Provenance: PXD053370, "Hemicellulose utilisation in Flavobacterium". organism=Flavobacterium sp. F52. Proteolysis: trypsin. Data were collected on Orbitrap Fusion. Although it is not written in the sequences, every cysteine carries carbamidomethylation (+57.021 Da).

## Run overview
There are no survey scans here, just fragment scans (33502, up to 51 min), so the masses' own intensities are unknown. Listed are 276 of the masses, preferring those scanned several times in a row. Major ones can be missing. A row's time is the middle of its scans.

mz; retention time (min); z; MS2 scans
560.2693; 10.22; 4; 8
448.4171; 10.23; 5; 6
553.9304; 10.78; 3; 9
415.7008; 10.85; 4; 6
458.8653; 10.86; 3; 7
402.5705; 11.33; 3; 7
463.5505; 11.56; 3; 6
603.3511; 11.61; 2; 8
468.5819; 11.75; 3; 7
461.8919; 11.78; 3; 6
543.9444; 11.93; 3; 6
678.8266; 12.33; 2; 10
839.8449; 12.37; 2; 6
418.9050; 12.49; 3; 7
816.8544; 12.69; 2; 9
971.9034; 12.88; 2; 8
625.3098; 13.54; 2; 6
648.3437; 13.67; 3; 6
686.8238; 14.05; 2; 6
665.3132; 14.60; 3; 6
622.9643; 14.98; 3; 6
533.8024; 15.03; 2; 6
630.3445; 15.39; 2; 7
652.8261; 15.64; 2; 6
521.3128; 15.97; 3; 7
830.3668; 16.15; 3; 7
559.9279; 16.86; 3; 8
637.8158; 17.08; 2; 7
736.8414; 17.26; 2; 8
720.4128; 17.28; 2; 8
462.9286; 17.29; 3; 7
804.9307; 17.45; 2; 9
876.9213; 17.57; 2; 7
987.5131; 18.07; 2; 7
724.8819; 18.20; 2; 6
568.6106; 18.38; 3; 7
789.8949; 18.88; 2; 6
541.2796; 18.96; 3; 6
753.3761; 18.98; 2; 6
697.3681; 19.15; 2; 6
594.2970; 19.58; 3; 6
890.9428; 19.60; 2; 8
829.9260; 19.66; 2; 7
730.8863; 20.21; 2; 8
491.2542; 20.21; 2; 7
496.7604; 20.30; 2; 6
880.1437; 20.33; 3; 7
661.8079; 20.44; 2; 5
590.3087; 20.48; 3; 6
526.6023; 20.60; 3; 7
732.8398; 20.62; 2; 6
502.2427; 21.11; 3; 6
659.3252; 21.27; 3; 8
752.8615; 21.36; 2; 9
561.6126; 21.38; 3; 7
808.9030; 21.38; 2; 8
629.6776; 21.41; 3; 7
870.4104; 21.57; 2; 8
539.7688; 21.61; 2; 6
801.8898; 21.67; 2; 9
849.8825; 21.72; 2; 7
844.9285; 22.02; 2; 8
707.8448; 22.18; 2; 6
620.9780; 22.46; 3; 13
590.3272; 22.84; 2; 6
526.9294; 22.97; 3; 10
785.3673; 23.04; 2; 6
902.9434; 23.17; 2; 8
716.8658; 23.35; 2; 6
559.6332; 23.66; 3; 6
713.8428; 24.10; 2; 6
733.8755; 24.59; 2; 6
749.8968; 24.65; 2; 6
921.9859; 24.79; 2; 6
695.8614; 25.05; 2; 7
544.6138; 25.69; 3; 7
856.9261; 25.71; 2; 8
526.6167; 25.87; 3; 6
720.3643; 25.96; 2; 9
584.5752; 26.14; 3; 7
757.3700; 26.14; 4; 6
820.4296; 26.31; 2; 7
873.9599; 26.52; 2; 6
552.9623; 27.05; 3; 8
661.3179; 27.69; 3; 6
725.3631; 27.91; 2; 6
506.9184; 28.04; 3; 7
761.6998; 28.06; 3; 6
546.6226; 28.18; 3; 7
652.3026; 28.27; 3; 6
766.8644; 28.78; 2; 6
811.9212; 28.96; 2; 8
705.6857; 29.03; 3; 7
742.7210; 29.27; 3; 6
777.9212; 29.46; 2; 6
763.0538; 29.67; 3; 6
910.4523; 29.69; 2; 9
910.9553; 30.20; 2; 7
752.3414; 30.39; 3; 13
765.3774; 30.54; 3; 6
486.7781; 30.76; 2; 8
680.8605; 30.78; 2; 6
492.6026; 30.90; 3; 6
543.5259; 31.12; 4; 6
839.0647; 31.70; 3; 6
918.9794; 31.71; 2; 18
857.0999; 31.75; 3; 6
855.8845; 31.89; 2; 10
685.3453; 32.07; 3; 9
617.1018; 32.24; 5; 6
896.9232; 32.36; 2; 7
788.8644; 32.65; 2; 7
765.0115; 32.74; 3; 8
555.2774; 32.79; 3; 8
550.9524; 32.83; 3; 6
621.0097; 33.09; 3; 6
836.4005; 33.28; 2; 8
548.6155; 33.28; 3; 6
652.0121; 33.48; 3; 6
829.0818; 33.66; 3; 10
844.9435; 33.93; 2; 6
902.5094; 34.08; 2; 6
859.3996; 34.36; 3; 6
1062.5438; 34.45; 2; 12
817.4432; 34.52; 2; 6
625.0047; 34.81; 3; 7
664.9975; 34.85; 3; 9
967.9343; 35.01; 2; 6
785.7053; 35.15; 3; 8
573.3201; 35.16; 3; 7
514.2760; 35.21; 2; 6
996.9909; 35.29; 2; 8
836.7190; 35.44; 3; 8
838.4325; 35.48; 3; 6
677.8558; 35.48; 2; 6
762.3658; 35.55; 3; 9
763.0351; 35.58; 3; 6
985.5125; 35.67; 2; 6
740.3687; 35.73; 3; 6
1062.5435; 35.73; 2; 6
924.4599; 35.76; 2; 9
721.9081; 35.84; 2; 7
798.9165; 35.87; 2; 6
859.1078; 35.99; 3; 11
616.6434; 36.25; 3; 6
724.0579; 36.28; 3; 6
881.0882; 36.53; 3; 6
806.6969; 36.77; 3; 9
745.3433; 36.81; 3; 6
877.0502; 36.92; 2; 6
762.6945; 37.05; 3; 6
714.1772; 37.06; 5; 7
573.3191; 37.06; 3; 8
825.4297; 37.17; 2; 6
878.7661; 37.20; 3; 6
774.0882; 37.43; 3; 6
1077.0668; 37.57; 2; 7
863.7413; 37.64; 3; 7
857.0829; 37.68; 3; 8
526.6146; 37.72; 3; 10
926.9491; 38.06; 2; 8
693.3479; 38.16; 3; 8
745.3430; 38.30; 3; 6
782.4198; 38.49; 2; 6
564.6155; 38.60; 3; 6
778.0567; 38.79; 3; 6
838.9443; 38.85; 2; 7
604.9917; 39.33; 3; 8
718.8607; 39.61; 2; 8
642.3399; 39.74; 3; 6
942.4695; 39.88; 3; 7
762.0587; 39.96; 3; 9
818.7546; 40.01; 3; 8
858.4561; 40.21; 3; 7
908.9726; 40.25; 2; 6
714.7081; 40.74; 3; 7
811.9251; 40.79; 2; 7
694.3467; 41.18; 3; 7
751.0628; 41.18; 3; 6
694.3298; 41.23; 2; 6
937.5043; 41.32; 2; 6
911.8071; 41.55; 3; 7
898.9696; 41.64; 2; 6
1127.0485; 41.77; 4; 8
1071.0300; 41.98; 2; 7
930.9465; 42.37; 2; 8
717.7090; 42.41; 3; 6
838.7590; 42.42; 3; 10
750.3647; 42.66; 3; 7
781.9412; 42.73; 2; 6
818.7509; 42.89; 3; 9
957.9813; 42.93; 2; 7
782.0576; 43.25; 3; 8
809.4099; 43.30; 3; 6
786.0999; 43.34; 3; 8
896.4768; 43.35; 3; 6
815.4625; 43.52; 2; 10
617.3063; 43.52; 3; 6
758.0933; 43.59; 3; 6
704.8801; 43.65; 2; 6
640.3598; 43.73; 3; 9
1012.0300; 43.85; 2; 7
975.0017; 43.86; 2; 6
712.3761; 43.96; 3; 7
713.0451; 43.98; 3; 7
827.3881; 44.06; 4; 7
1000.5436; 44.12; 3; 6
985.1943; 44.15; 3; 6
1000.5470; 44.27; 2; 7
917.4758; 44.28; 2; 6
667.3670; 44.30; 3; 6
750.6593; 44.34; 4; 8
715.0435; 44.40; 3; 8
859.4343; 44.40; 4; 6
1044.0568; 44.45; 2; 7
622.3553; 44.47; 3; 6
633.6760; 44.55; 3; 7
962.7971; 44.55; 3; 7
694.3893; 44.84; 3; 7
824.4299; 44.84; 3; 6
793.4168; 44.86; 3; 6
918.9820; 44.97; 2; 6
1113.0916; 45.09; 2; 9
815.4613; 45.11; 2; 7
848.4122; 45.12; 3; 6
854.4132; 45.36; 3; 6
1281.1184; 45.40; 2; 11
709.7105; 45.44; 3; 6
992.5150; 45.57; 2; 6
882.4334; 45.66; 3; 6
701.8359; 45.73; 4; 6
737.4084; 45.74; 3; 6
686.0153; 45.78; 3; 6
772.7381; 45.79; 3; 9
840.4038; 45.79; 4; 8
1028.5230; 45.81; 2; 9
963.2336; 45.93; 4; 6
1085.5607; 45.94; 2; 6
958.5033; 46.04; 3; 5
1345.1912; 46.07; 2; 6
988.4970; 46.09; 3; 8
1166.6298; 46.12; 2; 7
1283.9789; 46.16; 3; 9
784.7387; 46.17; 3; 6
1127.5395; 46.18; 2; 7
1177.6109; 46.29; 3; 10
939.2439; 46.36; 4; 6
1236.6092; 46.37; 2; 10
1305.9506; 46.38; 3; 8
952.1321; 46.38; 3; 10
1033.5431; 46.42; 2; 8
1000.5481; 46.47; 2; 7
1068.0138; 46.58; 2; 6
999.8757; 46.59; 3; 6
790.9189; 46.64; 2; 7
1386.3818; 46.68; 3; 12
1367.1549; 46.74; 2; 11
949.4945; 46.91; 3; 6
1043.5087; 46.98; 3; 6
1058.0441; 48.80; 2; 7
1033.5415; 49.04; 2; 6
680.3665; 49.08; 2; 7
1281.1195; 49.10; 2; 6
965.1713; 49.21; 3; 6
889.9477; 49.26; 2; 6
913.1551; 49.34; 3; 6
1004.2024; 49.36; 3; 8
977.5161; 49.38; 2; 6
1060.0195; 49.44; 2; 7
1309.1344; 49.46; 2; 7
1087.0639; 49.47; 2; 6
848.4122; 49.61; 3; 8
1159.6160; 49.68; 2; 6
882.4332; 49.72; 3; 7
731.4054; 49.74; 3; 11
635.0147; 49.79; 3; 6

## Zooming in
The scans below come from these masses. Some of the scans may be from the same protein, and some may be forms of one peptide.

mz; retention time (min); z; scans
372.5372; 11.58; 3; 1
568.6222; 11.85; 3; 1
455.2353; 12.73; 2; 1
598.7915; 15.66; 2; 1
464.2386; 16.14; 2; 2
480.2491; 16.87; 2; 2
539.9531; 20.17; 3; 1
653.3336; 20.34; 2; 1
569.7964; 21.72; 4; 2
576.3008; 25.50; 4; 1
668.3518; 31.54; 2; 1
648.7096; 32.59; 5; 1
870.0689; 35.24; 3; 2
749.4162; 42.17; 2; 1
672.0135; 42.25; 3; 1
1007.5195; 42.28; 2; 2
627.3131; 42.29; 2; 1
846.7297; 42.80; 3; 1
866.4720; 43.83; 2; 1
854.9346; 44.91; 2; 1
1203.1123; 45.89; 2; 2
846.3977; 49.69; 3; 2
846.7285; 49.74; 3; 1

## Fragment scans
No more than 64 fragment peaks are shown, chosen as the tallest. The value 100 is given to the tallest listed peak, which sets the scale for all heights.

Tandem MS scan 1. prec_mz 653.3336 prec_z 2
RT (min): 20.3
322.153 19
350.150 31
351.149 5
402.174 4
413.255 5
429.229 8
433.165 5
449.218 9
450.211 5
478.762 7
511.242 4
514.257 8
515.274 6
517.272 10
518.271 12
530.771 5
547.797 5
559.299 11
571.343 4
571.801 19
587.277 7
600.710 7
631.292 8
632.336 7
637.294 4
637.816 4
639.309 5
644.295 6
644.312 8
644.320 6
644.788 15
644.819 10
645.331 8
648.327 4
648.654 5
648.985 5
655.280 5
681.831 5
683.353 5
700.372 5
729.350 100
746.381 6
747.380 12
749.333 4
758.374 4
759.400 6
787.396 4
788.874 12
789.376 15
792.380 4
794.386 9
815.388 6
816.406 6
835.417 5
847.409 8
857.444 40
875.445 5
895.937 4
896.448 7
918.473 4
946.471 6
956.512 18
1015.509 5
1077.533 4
Candidate: YWVKPDVENR
Confidence: firm, 99%
Ion assignments: 322.153 a2 | 350.150 b2 | 429.229 y7^2+ | 449.218 b3 | 478.762 y8^2+ | 517.272 y4 | 559.299 b4-H2O | 571.801 y9^2+ | 644.320 p-H2O^2+ | 644.819 p-NH3^2+ | 729.350 y6 | 857.444 y7 | 956.512 y8

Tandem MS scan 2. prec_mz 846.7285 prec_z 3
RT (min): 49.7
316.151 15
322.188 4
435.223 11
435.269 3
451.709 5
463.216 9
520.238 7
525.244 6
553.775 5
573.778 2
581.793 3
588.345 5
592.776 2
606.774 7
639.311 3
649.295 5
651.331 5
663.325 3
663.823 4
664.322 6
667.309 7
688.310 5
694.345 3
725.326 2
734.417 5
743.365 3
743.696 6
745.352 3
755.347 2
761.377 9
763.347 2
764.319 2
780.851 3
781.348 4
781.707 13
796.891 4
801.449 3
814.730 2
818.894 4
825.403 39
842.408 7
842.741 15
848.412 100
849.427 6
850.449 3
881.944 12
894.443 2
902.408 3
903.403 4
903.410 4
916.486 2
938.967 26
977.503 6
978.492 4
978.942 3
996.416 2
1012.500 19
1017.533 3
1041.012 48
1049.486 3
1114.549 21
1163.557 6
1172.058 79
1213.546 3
Candidate: GHLGDFQFFYYGQEN(deam)GEIIFR
Confidence: fair, 80%
Other possibilities: GHLGDFQFFYYGQ(deam)ENGEIIFR (speculative, 5%)
Same sequence; the site is what is uncertain.
Ion assignments, taking the likeliest candidate: 322.188 y2 | 435.269 y3 | 451.709 b8^2+ | 525.244 b9^2+ | 553.775 y9^2+ | 573.778 y10-NH3^2+ | 606.774 b10^2+ | 663.823 y11^2+ | 664.322 y11^2+ M+1 | 688.310 b11^2+ | 734.417 y6 | 745.352 y12^2+ | 755.347 b7 | 780.851 b13^2+ | 781.348 b13^2+ M+1 | 818.894 y13^2+ | 902.408 b8 | 978.492 y8 | 1049.486 b9 | 1163.557 y10

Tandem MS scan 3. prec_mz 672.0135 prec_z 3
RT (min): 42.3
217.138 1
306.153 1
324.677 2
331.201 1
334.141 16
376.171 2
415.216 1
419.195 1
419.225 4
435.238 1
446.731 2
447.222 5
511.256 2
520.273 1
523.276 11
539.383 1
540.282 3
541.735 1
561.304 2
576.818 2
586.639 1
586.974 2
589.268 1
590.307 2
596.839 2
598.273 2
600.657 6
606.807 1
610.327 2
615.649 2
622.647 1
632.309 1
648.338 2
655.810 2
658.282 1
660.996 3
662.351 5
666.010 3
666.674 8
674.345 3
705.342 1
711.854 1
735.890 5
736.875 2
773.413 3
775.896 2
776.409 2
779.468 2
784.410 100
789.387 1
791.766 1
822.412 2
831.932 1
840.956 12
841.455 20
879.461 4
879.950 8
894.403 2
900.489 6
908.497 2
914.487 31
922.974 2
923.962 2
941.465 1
Candidate: GEFLPFMIGDKNYELLK
Confidence: good, 85%
Other possibilities: GEFIPFMIGDKNYELLK (speculative, 5%)
Leucine and isoleucine cannot be told apart here.
Ion assignments, taking the likeliest candidate: 334.141 b3 | 376.171 int(PFM) | 419.225 a4 | 447.222 b4 | 540.282 y9^2+ | 596.839 y10^2+ | 662.351 y11^2+ | 666.010 p-H2O^3+ | 735.890 y12^2+ | 775.896 y13-NH3^2+ | 784.410 y13^2+ | 840.956 y14^2+ | 841.455 y14^2+ M+1 | 914.487 y15^2+

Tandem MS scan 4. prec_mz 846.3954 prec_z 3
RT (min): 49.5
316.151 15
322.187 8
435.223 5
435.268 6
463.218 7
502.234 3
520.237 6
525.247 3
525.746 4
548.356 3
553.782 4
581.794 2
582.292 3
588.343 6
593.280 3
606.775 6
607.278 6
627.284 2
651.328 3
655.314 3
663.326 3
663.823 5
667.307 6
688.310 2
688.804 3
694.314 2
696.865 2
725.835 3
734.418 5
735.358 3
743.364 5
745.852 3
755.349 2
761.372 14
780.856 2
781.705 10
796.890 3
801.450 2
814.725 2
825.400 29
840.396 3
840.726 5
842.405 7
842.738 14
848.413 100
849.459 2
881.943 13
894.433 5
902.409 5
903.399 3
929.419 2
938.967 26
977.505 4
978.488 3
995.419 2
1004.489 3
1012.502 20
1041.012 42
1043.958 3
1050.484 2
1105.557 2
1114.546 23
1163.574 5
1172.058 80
Candidate: GHLGDFQFFYYGQENGEIIFR
Confidence: firm, 99%
Ion assignments: 322.187 y2 | 435.268 y3 | 525.247 b9^2+ | 548.356 y4 | 581.794 y10^2+ | 582.292 y10^2+ M+1 | 606.775 b10^2+ | 607.278 b10^2+ M+1 | 627.284 b6 | 663.326 y11^2+ | 688.310 b11^2+ | 734.418 y6 | 755.349 b7 | 780.856 b13^2+ | 781.705 y19^3+ | 840.396 p-H2O^3+ | 840.726 p-NH3^3+ | 902.409 b8 | 977.505 y8 | 995.419 b17^2+ | 1105.557 y9 | 1172.058 y19^2+

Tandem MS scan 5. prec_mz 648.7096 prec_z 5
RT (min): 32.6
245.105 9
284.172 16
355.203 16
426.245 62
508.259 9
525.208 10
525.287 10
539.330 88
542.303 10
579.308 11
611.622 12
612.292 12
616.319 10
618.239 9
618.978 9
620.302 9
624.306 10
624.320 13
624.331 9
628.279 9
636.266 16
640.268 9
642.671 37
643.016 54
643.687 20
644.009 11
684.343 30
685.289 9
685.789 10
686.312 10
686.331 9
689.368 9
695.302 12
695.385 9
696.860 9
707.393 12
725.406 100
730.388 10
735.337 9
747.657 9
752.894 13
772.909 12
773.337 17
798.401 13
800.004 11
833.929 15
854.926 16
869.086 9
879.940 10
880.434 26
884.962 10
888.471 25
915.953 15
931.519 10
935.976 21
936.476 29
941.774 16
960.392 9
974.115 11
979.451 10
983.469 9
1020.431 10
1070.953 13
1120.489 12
Candidate: VGFNNSEYHSYAPEANKNTDLYWLAAHK
Confidence: good, 90%
Ion assignments: 284.172 y2 | 355.203 y3 | 426.245 y4 | 539.330 y5 | 624.320 y16^3+ | 685.289 b12^2+ | 685.789 b12^2+ M+1 | 725.406 y6 | 730.388 y12^2+ | 888.471 y7 | 935.976 y16^2+ | 936.476 y16^2+ M+1 | 979.451 y25^3+

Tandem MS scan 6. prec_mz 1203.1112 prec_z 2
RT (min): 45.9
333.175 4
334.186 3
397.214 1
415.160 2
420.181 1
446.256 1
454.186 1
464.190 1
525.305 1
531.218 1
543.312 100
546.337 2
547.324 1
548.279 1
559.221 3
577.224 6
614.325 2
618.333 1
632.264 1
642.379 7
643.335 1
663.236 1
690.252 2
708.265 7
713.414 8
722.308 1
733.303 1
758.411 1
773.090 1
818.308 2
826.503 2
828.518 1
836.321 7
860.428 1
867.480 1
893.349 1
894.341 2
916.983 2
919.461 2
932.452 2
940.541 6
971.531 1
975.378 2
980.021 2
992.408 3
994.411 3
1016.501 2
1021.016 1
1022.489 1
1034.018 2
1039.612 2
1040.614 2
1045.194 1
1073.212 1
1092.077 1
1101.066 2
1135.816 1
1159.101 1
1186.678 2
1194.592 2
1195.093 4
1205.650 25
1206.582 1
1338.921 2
Candidate: GFGDAEMQGVNLFVNLAVPIADK
Confidence: firm, 99%
Ion assignments: 333.175 y3 | 446.256 y4 | 525.305 y5-H2O | 543.312 y5 | 577.224 b6 | 642.379 y6 | 690.252 b7-H2O | 708.265 b7 | 713.414 y7 | 818.308 b8-H2O | 826.503 y8 | 836.321 b8 | 893.349 b9 | 940.541 y9 | 975.378 b10-NH3 | 992.408 b10 | 1039.612 y10 | 1040.614 y10 M+1 | 1101.066 y21^2+ | 1186.678 y11 | 1194.592 p-NH3^2+ | 1195.093 p-NH3^2+ M+1

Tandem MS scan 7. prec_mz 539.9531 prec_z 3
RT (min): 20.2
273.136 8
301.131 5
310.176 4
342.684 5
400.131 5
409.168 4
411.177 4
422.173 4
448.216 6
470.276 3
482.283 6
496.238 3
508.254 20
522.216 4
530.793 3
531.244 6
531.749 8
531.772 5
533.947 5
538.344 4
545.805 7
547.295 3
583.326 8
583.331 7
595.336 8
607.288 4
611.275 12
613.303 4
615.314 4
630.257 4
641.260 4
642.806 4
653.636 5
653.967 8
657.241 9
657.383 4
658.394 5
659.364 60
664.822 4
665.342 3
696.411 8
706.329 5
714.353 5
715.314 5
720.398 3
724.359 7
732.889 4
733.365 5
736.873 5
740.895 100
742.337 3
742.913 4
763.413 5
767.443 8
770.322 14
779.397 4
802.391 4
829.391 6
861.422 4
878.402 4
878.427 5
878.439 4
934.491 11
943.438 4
Candidate: HYQVRPIIYSGER
Confidence: firm, 99%
Ion assignments: 273.136 a2 | 301.131 b2 | 342.684 b5^2+ | 411.177 b3-H2O | 448.216 y4 | 533.947 p-H2O^3+ | 545.805 y9^2+ | 547.295 int(YQVR) | 595.336 y10^2+ | 611.275 y5 | 659.364 y11^2+ | 724.359 y6 | 740.895 y12^2+ | 763.413 b6-H2O | 934.491 y8

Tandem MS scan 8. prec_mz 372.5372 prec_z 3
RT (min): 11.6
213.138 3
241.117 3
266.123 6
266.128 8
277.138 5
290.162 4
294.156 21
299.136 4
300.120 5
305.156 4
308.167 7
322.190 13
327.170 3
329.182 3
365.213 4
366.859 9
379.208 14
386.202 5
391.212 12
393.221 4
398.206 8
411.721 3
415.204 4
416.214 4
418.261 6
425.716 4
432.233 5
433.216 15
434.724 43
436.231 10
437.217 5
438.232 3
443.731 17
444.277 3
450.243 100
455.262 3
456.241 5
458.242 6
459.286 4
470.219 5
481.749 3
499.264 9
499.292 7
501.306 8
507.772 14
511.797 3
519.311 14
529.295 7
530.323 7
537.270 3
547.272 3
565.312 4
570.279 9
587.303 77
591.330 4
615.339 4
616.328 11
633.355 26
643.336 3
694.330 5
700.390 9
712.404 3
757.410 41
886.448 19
Candidate: TKEGLHQFR
Confidence: firm, 99%
Ion assignments: 266.123 int(HQ) | 294.156 y4^2+ | 305.156 y2-NH3 | 322.190 y2 | 366.859 p-NH3^3+ | 379.208 y6^2+ | 398.206 b4-H2O | 416.214 b4 | 432.233 y3-H2O | 433.216 y3-NH3 | 434.724 y7-H2O^2+ | 436.231 int(GLHQ) | 437.217 int(EGLH) | 443.731 y7^2+ | 450.243 y3 | 499.264 y8-NH3^2+ | 501.306 a5 | 507.772 y8^2+ | 529.295 b5 | 570.279 y4-NH3 | 587.303 y4 | 700.390 y5 | 757.410 y6 | 886.448 y7

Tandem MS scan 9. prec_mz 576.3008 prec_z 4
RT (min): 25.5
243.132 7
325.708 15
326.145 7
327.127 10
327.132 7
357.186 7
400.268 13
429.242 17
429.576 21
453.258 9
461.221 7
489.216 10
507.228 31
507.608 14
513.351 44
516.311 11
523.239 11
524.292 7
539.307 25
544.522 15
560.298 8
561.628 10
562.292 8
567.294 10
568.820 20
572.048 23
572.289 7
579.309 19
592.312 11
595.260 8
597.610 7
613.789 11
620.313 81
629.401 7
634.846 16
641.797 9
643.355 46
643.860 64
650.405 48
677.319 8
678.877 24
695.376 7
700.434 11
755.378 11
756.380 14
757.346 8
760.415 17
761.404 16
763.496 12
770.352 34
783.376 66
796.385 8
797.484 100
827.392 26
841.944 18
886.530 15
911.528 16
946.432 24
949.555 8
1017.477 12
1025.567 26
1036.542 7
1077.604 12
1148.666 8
Candidate: (+26)-HGQSAIYYAHAGAGELHLRPK
Confidence: tentative, 45%
Ion assignments: 243.132 int(EL) | 325.708 y5^2+ | 327.132 int(YY) | 400.268 y3 | 429.242 y12^3+ | 429.576 y12^3+ M+1 | 489.216 b5-H2O | 507.228 b5 | 513.351 y4 | 539.307 y10^2+ | 561.628 y15^3+ | 572.048 p-NH3^4+ | 620.313 b6 | 634.846 y12-NH3^2+ | 641.797 b12^2+ | 643.355 y12^2+ | 643.860 y12^2+ M+1 | 650.405 y5 | 677.319 b13^2+ | 678.877 y13^2+ | 755.378 a7 | 760.415 y14^2+ | 763.496 y6 | 770.352 b15^2+ | 783.376 b7 | 841.944 y15^2+ | 946.432 b8 | 949.555 y8 | 1017.477 b9 | 1077.604 y10 | 1148.666 y11

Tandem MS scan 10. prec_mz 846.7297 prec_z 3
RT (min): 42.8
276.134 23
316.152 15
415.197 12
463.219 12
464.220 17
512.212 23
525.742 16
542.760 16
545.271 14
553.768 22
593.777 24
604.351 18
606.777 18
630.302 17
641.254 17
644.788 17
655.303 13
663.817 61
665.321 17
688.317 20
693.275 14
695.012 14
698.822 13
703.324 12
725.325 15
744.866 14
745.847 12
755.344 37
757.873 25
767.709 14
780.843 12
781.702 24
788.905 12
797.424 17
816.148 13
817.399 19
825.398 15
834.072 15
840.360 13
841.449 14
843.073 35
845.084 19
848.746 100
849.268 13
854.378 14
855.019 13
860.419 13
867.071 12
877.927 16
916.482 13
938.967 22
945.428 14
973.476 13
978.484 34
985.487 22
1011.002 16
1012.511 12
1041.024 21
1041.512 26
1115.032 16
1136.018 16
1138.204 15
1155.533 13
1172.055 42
Candidate: not identified

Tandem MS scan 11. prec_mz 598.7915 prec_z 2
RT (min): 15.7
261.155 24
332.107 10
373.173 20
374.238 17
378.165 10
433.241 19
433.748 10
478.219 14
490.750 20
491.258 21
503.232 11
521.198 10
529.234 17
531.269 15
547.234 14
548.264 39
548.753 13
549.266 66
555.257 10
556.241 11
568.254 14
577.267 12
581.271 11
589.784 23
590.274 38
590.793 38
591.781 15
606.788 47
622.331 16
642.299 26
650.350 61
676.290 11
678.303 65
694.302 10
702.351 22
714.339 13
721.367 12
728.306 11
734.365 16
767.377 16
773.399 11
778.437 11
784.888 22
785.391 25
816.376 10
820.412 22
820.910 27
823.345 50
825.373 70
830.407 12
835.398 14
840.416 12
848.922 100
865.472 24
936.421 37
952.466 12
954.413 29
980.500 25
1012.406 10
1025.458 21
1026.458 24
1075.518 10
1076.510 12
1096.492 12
Candidate: TDDSKFEINK
Confidence: firm, 99%
Ion assignments: 261.155 y2 | 332.107 b3 | 374.238 y3 | 433.241 y7^2+ | 490.750 y8^2+ | 547.234 b5 | 548.264 y9^2+ | 589.784 p-H2O^2+ | 590.274 p-NH3^2+ | 650.350 y5 | 676.290 b6-H2O | 694.302 b6 | 778.437 y6 | 823.345 b7 | 865.472 y7 | 936.421 b8 | 980.500 y8
Looks chimeric with: TAAEFEAESSR, 2+, precursor 599.27. Ions: 373.173 b4 | 678.303 y6 | 825.373 y7 | 954.413 y8 | 1096.492 y10

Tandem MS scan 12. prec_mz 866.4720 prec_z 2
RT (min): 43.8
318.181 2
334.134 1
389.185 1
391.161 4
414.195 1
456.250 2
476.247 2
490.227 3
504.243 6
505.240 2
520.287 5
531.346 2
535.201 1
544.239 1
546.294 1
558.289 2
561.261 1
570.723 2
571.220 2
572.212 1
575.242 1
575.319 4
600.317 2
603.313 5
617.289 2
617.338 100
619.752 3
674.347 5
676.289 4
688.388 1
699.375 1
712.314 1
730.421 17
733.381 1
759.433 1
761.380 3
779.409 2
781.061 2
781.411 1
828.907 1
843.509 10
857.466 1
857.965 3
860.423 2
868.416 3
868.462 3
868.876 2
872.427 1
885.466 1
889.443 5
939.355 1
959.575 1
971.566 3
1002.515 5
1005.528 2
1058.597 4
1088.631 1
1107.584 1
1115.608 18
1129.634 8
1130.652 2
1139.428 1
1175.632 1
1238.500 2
Candidate: IGFGEVASQLLPPFTR
Confidence: firm, 99%
Ion assignments: 318.181 b3 | 391.161 int(GFGE) | 476.247 a5 | 504.243 b5 | 520.287 y4 | 575.319 a6 | 600.317 y5-NH3 | 603.313 b6 | 617.338 y5 | 674.347 b7 | 699.375 y13-NH3^2+ | 730.421 y6 | 733.381 a8 | 761.380 b8 | 781.411 y14^2+ | 843.509 y7 | 857.466 p-H2O^2+ | 857.965 p-NH3^2+ | 889.443 b9 | 971.566 y8 | 1002.515 b10 | 1058.597 y9 | 1115.608 b11 | 1129.634 y10

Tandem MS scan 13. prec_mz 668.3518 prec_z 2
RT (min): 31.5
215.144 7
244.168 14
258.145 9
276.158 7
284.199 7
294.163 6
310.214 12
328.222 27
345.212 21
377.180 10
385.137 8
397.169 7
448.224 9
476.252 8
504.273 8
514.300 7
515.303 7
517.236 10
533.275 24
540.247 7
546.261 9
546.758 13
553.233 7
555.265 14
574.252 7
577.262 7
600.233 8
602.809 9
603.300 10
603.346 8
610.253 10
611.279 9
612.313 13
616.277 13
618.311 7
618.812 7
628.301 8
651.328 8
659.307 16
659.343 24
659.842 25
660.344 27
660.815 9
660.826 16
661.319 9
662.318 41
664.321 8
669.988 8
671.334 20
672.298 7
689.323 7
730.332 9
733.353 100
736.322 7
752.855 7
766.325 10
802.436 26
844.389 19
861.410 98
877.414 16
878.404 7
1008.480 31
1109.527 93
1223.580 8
Candidate: LITFQAEGMTPK
Confidence: firm, 99%
Ion assignments: 244.168 y2 | 310.214 b3-H2O | 328.222 b3 | 345.212 y3 | 377.180 int(TFQ) | 476.252 y4 | 533.275 y5 | 546.261 y10-H2O^2+ | 546.758 y10-NH3^2+ | 555.265 y10^2+ | 602.809 y11-H2O^2+ | 603.300 y11-NH3^2+ | 603.346 b5 | 659.343 p-H2O^2+ | 659.842 p-NH3^2+ | 660.344 p-NH3^2+ M+1 | 662.318 y6 | 733.353 y7 | 844.389 y8-NH3 | 861.410 y8 | 1008.480 y9 | 1109.527 y10

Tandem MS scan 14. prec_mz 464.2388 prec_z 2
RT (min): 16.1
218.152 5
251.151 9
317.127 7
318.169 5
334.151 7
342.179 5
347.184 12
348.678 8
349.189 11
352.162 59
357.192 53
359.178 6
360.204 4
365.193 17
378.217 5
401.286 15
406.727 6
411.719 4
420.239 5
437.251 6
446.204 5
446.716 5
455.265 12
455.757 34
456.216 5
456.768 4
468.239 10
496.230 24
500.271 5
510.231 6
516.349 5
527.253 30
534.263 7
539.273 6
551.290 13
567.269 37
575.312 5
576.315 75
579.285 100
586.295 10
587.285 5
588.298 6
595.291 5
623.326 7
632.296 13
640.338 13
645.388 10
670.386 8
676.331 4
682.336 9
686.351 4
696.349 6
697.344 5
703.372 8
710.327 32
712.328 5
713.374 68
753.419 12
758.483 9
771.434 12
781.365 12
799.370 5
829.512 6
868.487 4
Candidate: DVHLNMAK
Confidence: firm, 99%
Ion assignments: 218.152 y2 | 251.151 int(HL) | 317.127 int(NMA) | 334.151 b3-H2O | 348.678 y6-NH3^2+ | 349.189 y3 | 352.162 b3 | 357.192 y6^2+ | 365.193 int(HLN) | 406.727 y7^2+ | 446.204 y4-NH3 | 496.230 int(HLNM) | 551.290 a5 | 576.315 y5 | 579.285 b5 | 682.336 a6 | 696.349 y6-NH3 | 710.327 b6 | 713.374 y6 | 781.365 b7

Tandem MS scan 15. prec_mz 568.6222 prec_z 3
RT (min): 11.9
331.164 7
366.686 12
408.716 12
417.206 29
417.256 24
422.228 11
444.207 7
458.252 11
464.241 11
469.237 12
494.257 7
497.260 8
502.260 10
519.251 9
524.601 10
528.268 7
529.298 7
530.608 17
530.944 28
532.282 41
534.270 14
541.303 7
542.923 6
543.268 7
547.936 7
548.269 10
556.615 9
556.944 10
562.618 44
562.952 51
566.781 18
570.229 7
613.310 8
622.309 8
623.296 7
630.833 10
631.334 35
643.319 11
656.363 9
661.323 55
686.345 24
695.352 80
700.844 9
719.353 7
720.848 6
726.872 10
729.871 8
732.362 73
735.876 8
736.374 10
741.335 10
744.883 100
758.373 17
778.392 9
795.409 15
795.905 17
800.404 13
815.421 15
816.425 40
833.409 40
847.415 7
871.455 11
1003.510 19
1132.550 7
Candidate: NTVEKEGLTAEDNRK
Confidence: firm, 99%
Ion assignments: 331.164 y5^2+ | 366.686 y6^2+ | 417.206 y7^2+ | 417.256 y3 | 444.207 b4 | 502.260 y9^2+ | 530.608 y14^3+ | 530.944 y14^3+ M+1 | 532.282 y4 | 562.618 p-H2O^3+ | 562.952 p-NH3^3+ | 566.781 y10^2+ | 622.309 y11-NH3^2+ | 630.833 y11^2+ | 643.319 y5-H2O | 661.323 y5 | 686.345 y12-H2O^2+ | 695.352 y12^2+ | 732.362 y6 | 735.876 y13-H2O^2+ | 736.374 y13-NH3^2+ | 741.335 b7-NH3 | 744.883 y13^2+ | 758.373 b7 | 795.409 y14^2+ | 795.905 y14^2+ M+1 | 833.409 y7 | 871.455 b8 | 1003.510 y9 | 1132.550 y10

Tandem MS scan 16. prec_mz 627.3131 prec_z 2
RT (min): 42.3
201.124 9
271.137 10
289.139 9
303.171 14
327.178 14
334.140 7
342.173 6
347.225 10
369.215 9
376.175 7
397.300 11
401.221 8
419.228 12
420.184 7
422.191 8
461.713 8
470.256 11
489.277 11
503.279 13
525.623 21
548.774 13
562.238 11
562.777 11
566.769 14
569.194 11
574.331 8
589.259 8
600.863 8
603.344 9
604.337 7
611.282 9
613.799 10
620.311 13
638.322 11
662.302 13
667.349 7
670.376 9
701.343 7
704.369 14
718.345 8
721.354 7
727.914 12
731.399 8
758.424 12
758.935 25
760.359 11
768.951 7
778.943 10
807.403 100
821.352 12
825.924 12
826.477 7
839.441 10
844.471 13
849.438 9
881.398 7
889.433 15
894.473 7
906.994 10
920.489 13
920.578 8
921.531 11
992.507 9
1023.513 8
Candidate: GEFLPFMIGDK
Confidence: good, 85%
Other possibilities: GEFIPFMIGDK (speculative, 5%)
Leucine and isoleucine cannot be told apart here.
Ion assignments, taking the likeliest candidate: 334.140 b3 | 807.403 y7 | 920.489 y8 | 992.507 b9

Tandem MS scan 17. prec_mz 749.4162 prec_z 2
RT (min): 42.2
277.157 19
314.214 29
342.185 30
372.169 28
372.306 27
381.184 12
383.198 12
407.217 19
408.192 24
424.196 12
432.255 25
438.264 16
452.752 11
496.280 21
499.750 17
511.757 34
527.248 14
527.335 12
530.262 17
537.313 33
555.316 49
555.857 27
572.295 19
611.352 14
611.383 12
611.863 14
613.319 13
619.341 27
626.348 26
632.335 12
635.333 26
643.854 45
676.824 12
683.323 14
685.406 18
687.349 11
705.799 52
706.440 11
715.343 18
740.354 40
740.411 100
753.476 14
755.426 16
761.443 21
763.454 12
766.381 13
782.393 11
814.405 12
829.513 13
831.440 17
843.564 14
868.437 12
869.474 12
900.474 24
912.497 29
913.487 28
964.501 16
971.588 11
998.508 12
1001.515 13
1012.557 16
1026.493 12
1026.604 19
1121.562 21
Candidate: EFIHQLEELIVK
Confidence: good, 90%
Ion assignments: 611.352 y10^2+ | 740.411 p-H2O^2+ | 971.588 y8 | 1026.493 b8 | 1121.562 b9-H2O

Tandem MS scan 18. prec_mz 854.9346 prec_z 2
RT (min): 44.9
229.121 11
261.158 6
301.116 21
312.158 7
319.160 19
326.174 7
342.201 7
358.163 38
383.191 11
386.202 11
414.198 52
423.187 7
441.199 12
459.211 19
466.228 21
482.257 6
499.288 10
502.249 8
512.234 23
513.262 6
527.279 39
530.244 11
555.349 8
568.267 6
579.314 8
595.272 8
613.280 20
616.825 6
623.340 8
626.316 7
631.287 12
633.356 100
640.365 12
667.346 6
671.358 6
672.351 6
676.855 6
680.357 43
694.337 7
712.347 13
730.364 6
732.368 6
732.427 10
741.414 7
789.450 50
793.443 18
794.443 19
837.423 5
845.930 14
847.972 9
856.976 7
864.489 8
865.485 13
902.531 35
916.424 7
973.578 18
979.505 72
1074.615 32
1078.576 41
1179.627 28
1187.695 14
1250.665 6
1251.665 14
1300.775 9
Candidate: DLETATVDAITLFGDK
Confidence: firm, 99%
Ion assignments: 229.121 b2 | 261.158 int(LF) | 319.160 y3 | 358.163 b3 | 441.199 b4-H2O | 459.211 b4 | 466.228 y4 | 502.249 a5 | 512.234 b5-H2O | 530.244 b5 | 579.314 y5 | 613.280 b6-H2O | 616.825 y12-H2O^2+ | 631.287 b6 | 667.346 y13-H2O^2+ | 680.357 y6 | 712.347 b7-H2O | 730.364 b7 | 732.368 y14-NH3^2+ | 793.443 y7 | 845.930 p-H2O^2+ | 864.489 y8 | 916.424 b9 | 979.505 y9 | 1078.576 y10 | 1179.627 y11 | 1250.665 y12

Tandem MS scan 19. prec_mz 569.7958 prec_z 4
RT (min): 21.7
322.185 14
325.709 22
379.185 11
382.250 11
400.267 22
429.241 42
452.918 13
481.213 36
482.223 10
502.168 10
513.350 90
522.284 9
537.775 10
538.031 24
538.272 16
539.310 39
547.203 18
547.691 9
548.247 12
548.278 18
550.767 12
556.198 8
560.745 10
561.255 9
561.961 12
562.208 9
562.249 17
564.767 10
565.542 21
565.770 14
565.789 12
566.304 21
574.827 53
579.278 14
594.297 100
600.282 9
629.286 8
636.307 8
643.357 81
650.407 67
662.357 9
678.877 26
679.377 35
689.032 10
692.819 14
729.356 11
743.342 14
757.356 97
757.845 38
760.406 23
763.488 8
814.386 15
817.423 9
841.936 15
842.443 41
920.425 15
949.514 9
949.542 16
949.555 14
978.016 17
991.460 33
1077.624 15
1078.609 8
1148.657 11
Candidate: HGQSAIYYAHAGAGELHLRPK
Confidence: firm, 99%
Ion assignments: 325.709 y5^2+ | 379.185 b7^2+ | 382.250 y6^2+ | 400.267 y3 | 429.241 y12^3+ | 452.918 y13^3+ | 481.213 b5 | 513.350 y4 | 539.310 y10^2+ | 564.767 b10^2+ | 565.542 p-NH3^4+ | 565.789 p-NH3^4+ M+1 | 566.304 a6 | 574.827 y11^2+ | 594.297 b6 | 600.282 b11^2+ | 643.357 y12^2+ | 650.407 y5 | 678.877 y13^2+ | 679.377 y13^2+ M+1 | 692.819 b14^2+ | 757.356 b7 | 760.406 y14^2+ | 763.488 y6 | 841.936 y15^2+ | 920.425 b8 | 949.555 y8 | 991.460 b9 | 1077.624 y10 | 1148.657 y11

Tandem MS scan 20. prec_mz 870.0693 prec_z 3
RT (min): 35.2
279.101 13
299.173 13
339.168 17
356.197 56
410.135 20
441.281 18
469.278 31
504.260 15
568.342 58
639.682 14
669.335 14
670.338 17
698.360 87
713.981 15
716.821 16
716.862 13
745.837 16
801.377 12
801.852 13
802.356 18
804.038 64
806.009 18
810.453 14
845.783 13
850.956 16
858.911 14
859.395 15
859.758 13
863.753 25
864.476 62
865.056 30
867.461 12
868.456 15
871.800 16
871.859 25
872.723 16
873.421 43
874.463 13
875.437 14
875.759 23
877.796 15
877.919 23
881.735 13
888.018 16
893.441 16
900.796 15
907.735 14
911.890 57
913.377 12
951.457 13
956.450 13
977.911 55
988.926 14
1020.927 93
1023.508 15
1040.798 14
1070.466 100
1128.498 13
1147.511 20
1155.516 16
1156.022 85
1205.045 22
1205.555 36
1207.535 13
Candidate: AQVGIVSMGYDGNTCNMHLNDLAK
Confidence: good, 90%
Ion assignments: 299.173 b3 | 339.168 b4-NH3 | 356.197 b4 | 441.281 a5 | 469.278 b5 | 568.342 b6 | 801.852 y14^2+ | 802.356 y14^2+ M+1 | 810.453 y7 | 911.890 y16^2+ | 1020.927 y18^2+ | 1070.466 y19^2+ | 1155.516 y21^2+ | 1205.045 y22^2+ | 1205.555 y22^2+ M+1

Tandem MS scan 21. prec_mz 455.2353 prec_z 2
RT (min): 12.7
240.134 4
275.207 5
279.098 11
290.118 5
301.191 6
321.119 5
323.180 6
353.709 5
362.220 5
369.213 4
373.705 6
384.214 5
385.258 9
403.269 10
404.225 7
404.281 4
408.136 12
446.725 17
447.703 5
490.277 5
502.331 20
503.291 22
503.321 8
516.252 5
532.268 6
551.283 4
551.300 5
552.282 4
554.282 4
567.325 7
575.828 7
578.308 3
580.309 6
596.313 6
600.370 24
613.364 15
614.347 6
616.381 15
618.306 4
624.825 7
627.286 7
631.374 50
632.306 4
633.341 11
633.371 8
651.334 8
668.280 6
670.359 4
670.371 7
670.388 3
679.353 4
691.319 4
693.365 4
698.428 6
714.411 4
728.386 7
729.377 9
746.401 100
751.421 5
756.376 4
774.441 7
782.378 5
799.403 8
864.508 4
Candidate: YDEVQKK
Confidence: firm, 98%
Ion assignments: 275.207 y2 | 279.098 b2 | 373.705 y6^2+ | 403.269 y3 | 408.136 b3 | 446.725 p-NH3^2+ | 502.331 y4 | 613.364 y5-H2O | 614.347 y5-NH3 | 631.374 y5 | 728.386 y6-H2O | 729.377 y6-NH3 | 746.401 y6

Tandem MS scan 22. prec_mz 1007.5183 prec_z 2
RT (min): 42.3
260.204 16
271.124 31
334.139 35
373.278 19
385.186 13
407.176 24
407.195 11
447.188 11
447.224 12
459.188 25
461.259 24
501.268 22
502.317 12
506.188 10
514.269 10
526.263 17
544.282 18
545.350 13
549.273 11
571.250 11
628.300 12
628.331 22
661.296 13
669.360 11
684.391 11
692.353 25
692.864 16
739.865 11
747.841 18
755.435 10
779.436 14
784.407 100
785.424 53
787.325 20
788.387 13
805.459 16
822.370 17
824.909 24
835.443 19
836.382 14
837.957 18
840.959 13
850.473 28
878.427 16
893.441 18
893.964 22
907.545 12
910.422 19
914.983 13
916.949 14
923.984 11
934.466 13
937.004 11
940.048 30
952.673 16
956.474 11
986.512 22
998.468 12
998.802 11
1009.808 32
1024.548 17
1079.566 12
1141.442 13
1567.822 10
Same neutral mass as scan 3, at another charge and at about the same time. Recurring here: that scan's b3, b4, y13^2+ and y14^2+.
Candidate: GEFLPFMIGDKNYELLK
Confidence: good, 90%
Other possibilities: GEFIPFMIGDKNYELLK (speculative, 5%)
Leucine and isoleucine cannot be told apart here.
Ion assignments, taking the likeliest candidate: 334.139 b3 | 373.278 y3 | 447.224 b4 | 502.317 y4 | 526.263 b5-H2O | 544.282 b5 | 661.296 int(PFMIGD) | 779.436 y6 | 784.407 y13^2+ | 822.370 b7 | 840.959 y14^2+ | 934.466 b16^2+ | 1079.566 y9 | 1567.822 y13

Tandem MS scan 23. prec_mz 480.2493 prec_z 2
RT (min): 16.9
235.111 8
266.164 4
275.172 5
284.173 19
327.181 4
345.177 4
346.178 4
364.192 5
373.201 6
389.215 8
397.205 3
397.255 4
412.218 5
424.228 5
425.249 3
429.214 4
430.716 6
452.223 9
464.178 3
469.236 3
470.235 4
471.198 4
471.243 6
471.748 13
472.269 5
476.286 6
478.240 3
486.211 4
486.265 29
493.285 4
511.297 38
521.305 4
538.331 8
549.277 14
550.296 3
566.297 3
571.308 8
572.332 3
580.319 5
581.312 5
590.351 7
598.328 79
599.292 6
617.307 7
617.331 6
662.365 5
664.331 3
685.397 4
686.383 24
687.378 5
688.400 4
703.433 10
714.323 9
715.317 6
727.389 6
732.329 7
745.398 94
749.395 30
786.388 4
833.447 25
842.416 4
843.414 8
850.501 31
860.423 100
Candidate: VDFSGGIHK
Confidence: firm, 99%
Ion assignments: 284.173 y2 | 373.201 y7^2+ | 397.255 y3 | 430.716 y8^2+ | 471.243 p-H2O^2+ | 511.297 y5 | 580.319 y6-H2O | 598.328 y6 | 727.389 y7-H2O | 745.398 y7 | 842.416 y8-H2O | 860.423 y8

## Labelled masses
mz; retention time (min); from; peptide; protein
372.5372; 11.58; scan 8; TKEGLHQFR; FAD-binding protein (A0ABY0LUC0)
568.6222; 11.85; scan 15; NTVEKEGLTAEDNRK; -
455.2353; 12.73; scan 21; YDEVQKK; -
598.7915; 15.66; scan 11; TDDSKFEINK; -
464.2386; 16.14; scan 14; DVHLNMAK; -
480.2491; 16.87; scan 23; VDFSGGIHK; -
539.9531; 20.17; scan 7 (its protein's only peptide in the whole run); HYQVRPIIYSGER; acm (rests on one peptide)
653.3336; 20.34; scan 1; YWVKPDVENR; -
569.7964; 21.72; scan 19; HGQSAIYYAHAGAGELHLRPK; FAD-binding protein (A0ABY0LUC0)
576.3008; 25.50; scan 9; (+26)-HGQSAIYYAHAGAGELHLRPK (only a guess); FAD-binding protein (A0ABY0LUC0), if the peptide is right
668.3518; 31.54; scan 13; LITFQAEGMTPK; -
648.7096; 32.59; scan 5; VGFNNSEYHSYAPEANKNTDLYWLAAHK; -
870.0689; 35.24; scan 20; AQVGIVSMGYDGNTCNMHLNDLAK; -
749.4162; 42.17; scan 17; EFIHQLEELIVK; -
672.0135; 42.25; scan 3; GEFLPFMIGDKNYELLK; FAD-binding protein (A0ABY0LUC0)
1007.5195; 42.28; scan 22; GEFLPFMIGDKNYELLK; FAD-binding protein (A0ABY0LUC0)
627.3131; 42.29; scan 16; GEFLPFMIGDK; FAD-binding protein (A0ABY0LUC0)
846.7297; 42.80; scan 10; unknown; -
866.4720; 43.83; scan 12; IGFGEVASQLLPPFTR; -
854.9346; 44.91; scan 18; DLETATVDAITLFGDK; -
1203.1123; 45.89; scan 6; GFGDAEMQGVNLFVNLAVPIADK; -
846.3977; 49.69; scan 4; GHLGDFQFFYYGQENGEIIFR; -
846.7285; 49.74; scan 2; GHLGDFQFFYYGQEN(deam)GEIIFR (site uncertain); -

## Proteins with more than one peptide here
- Scans 3, 8, 16, 19 and 22: 4 peptides of FAD-binding protein (SAMN02927916_2820, A0ABY0LUC0, Flavobacterium anhuiense). These scans cover residues 431-451, 456-464 and 492-508 of its 971 residues. Scan 9 may belong here too.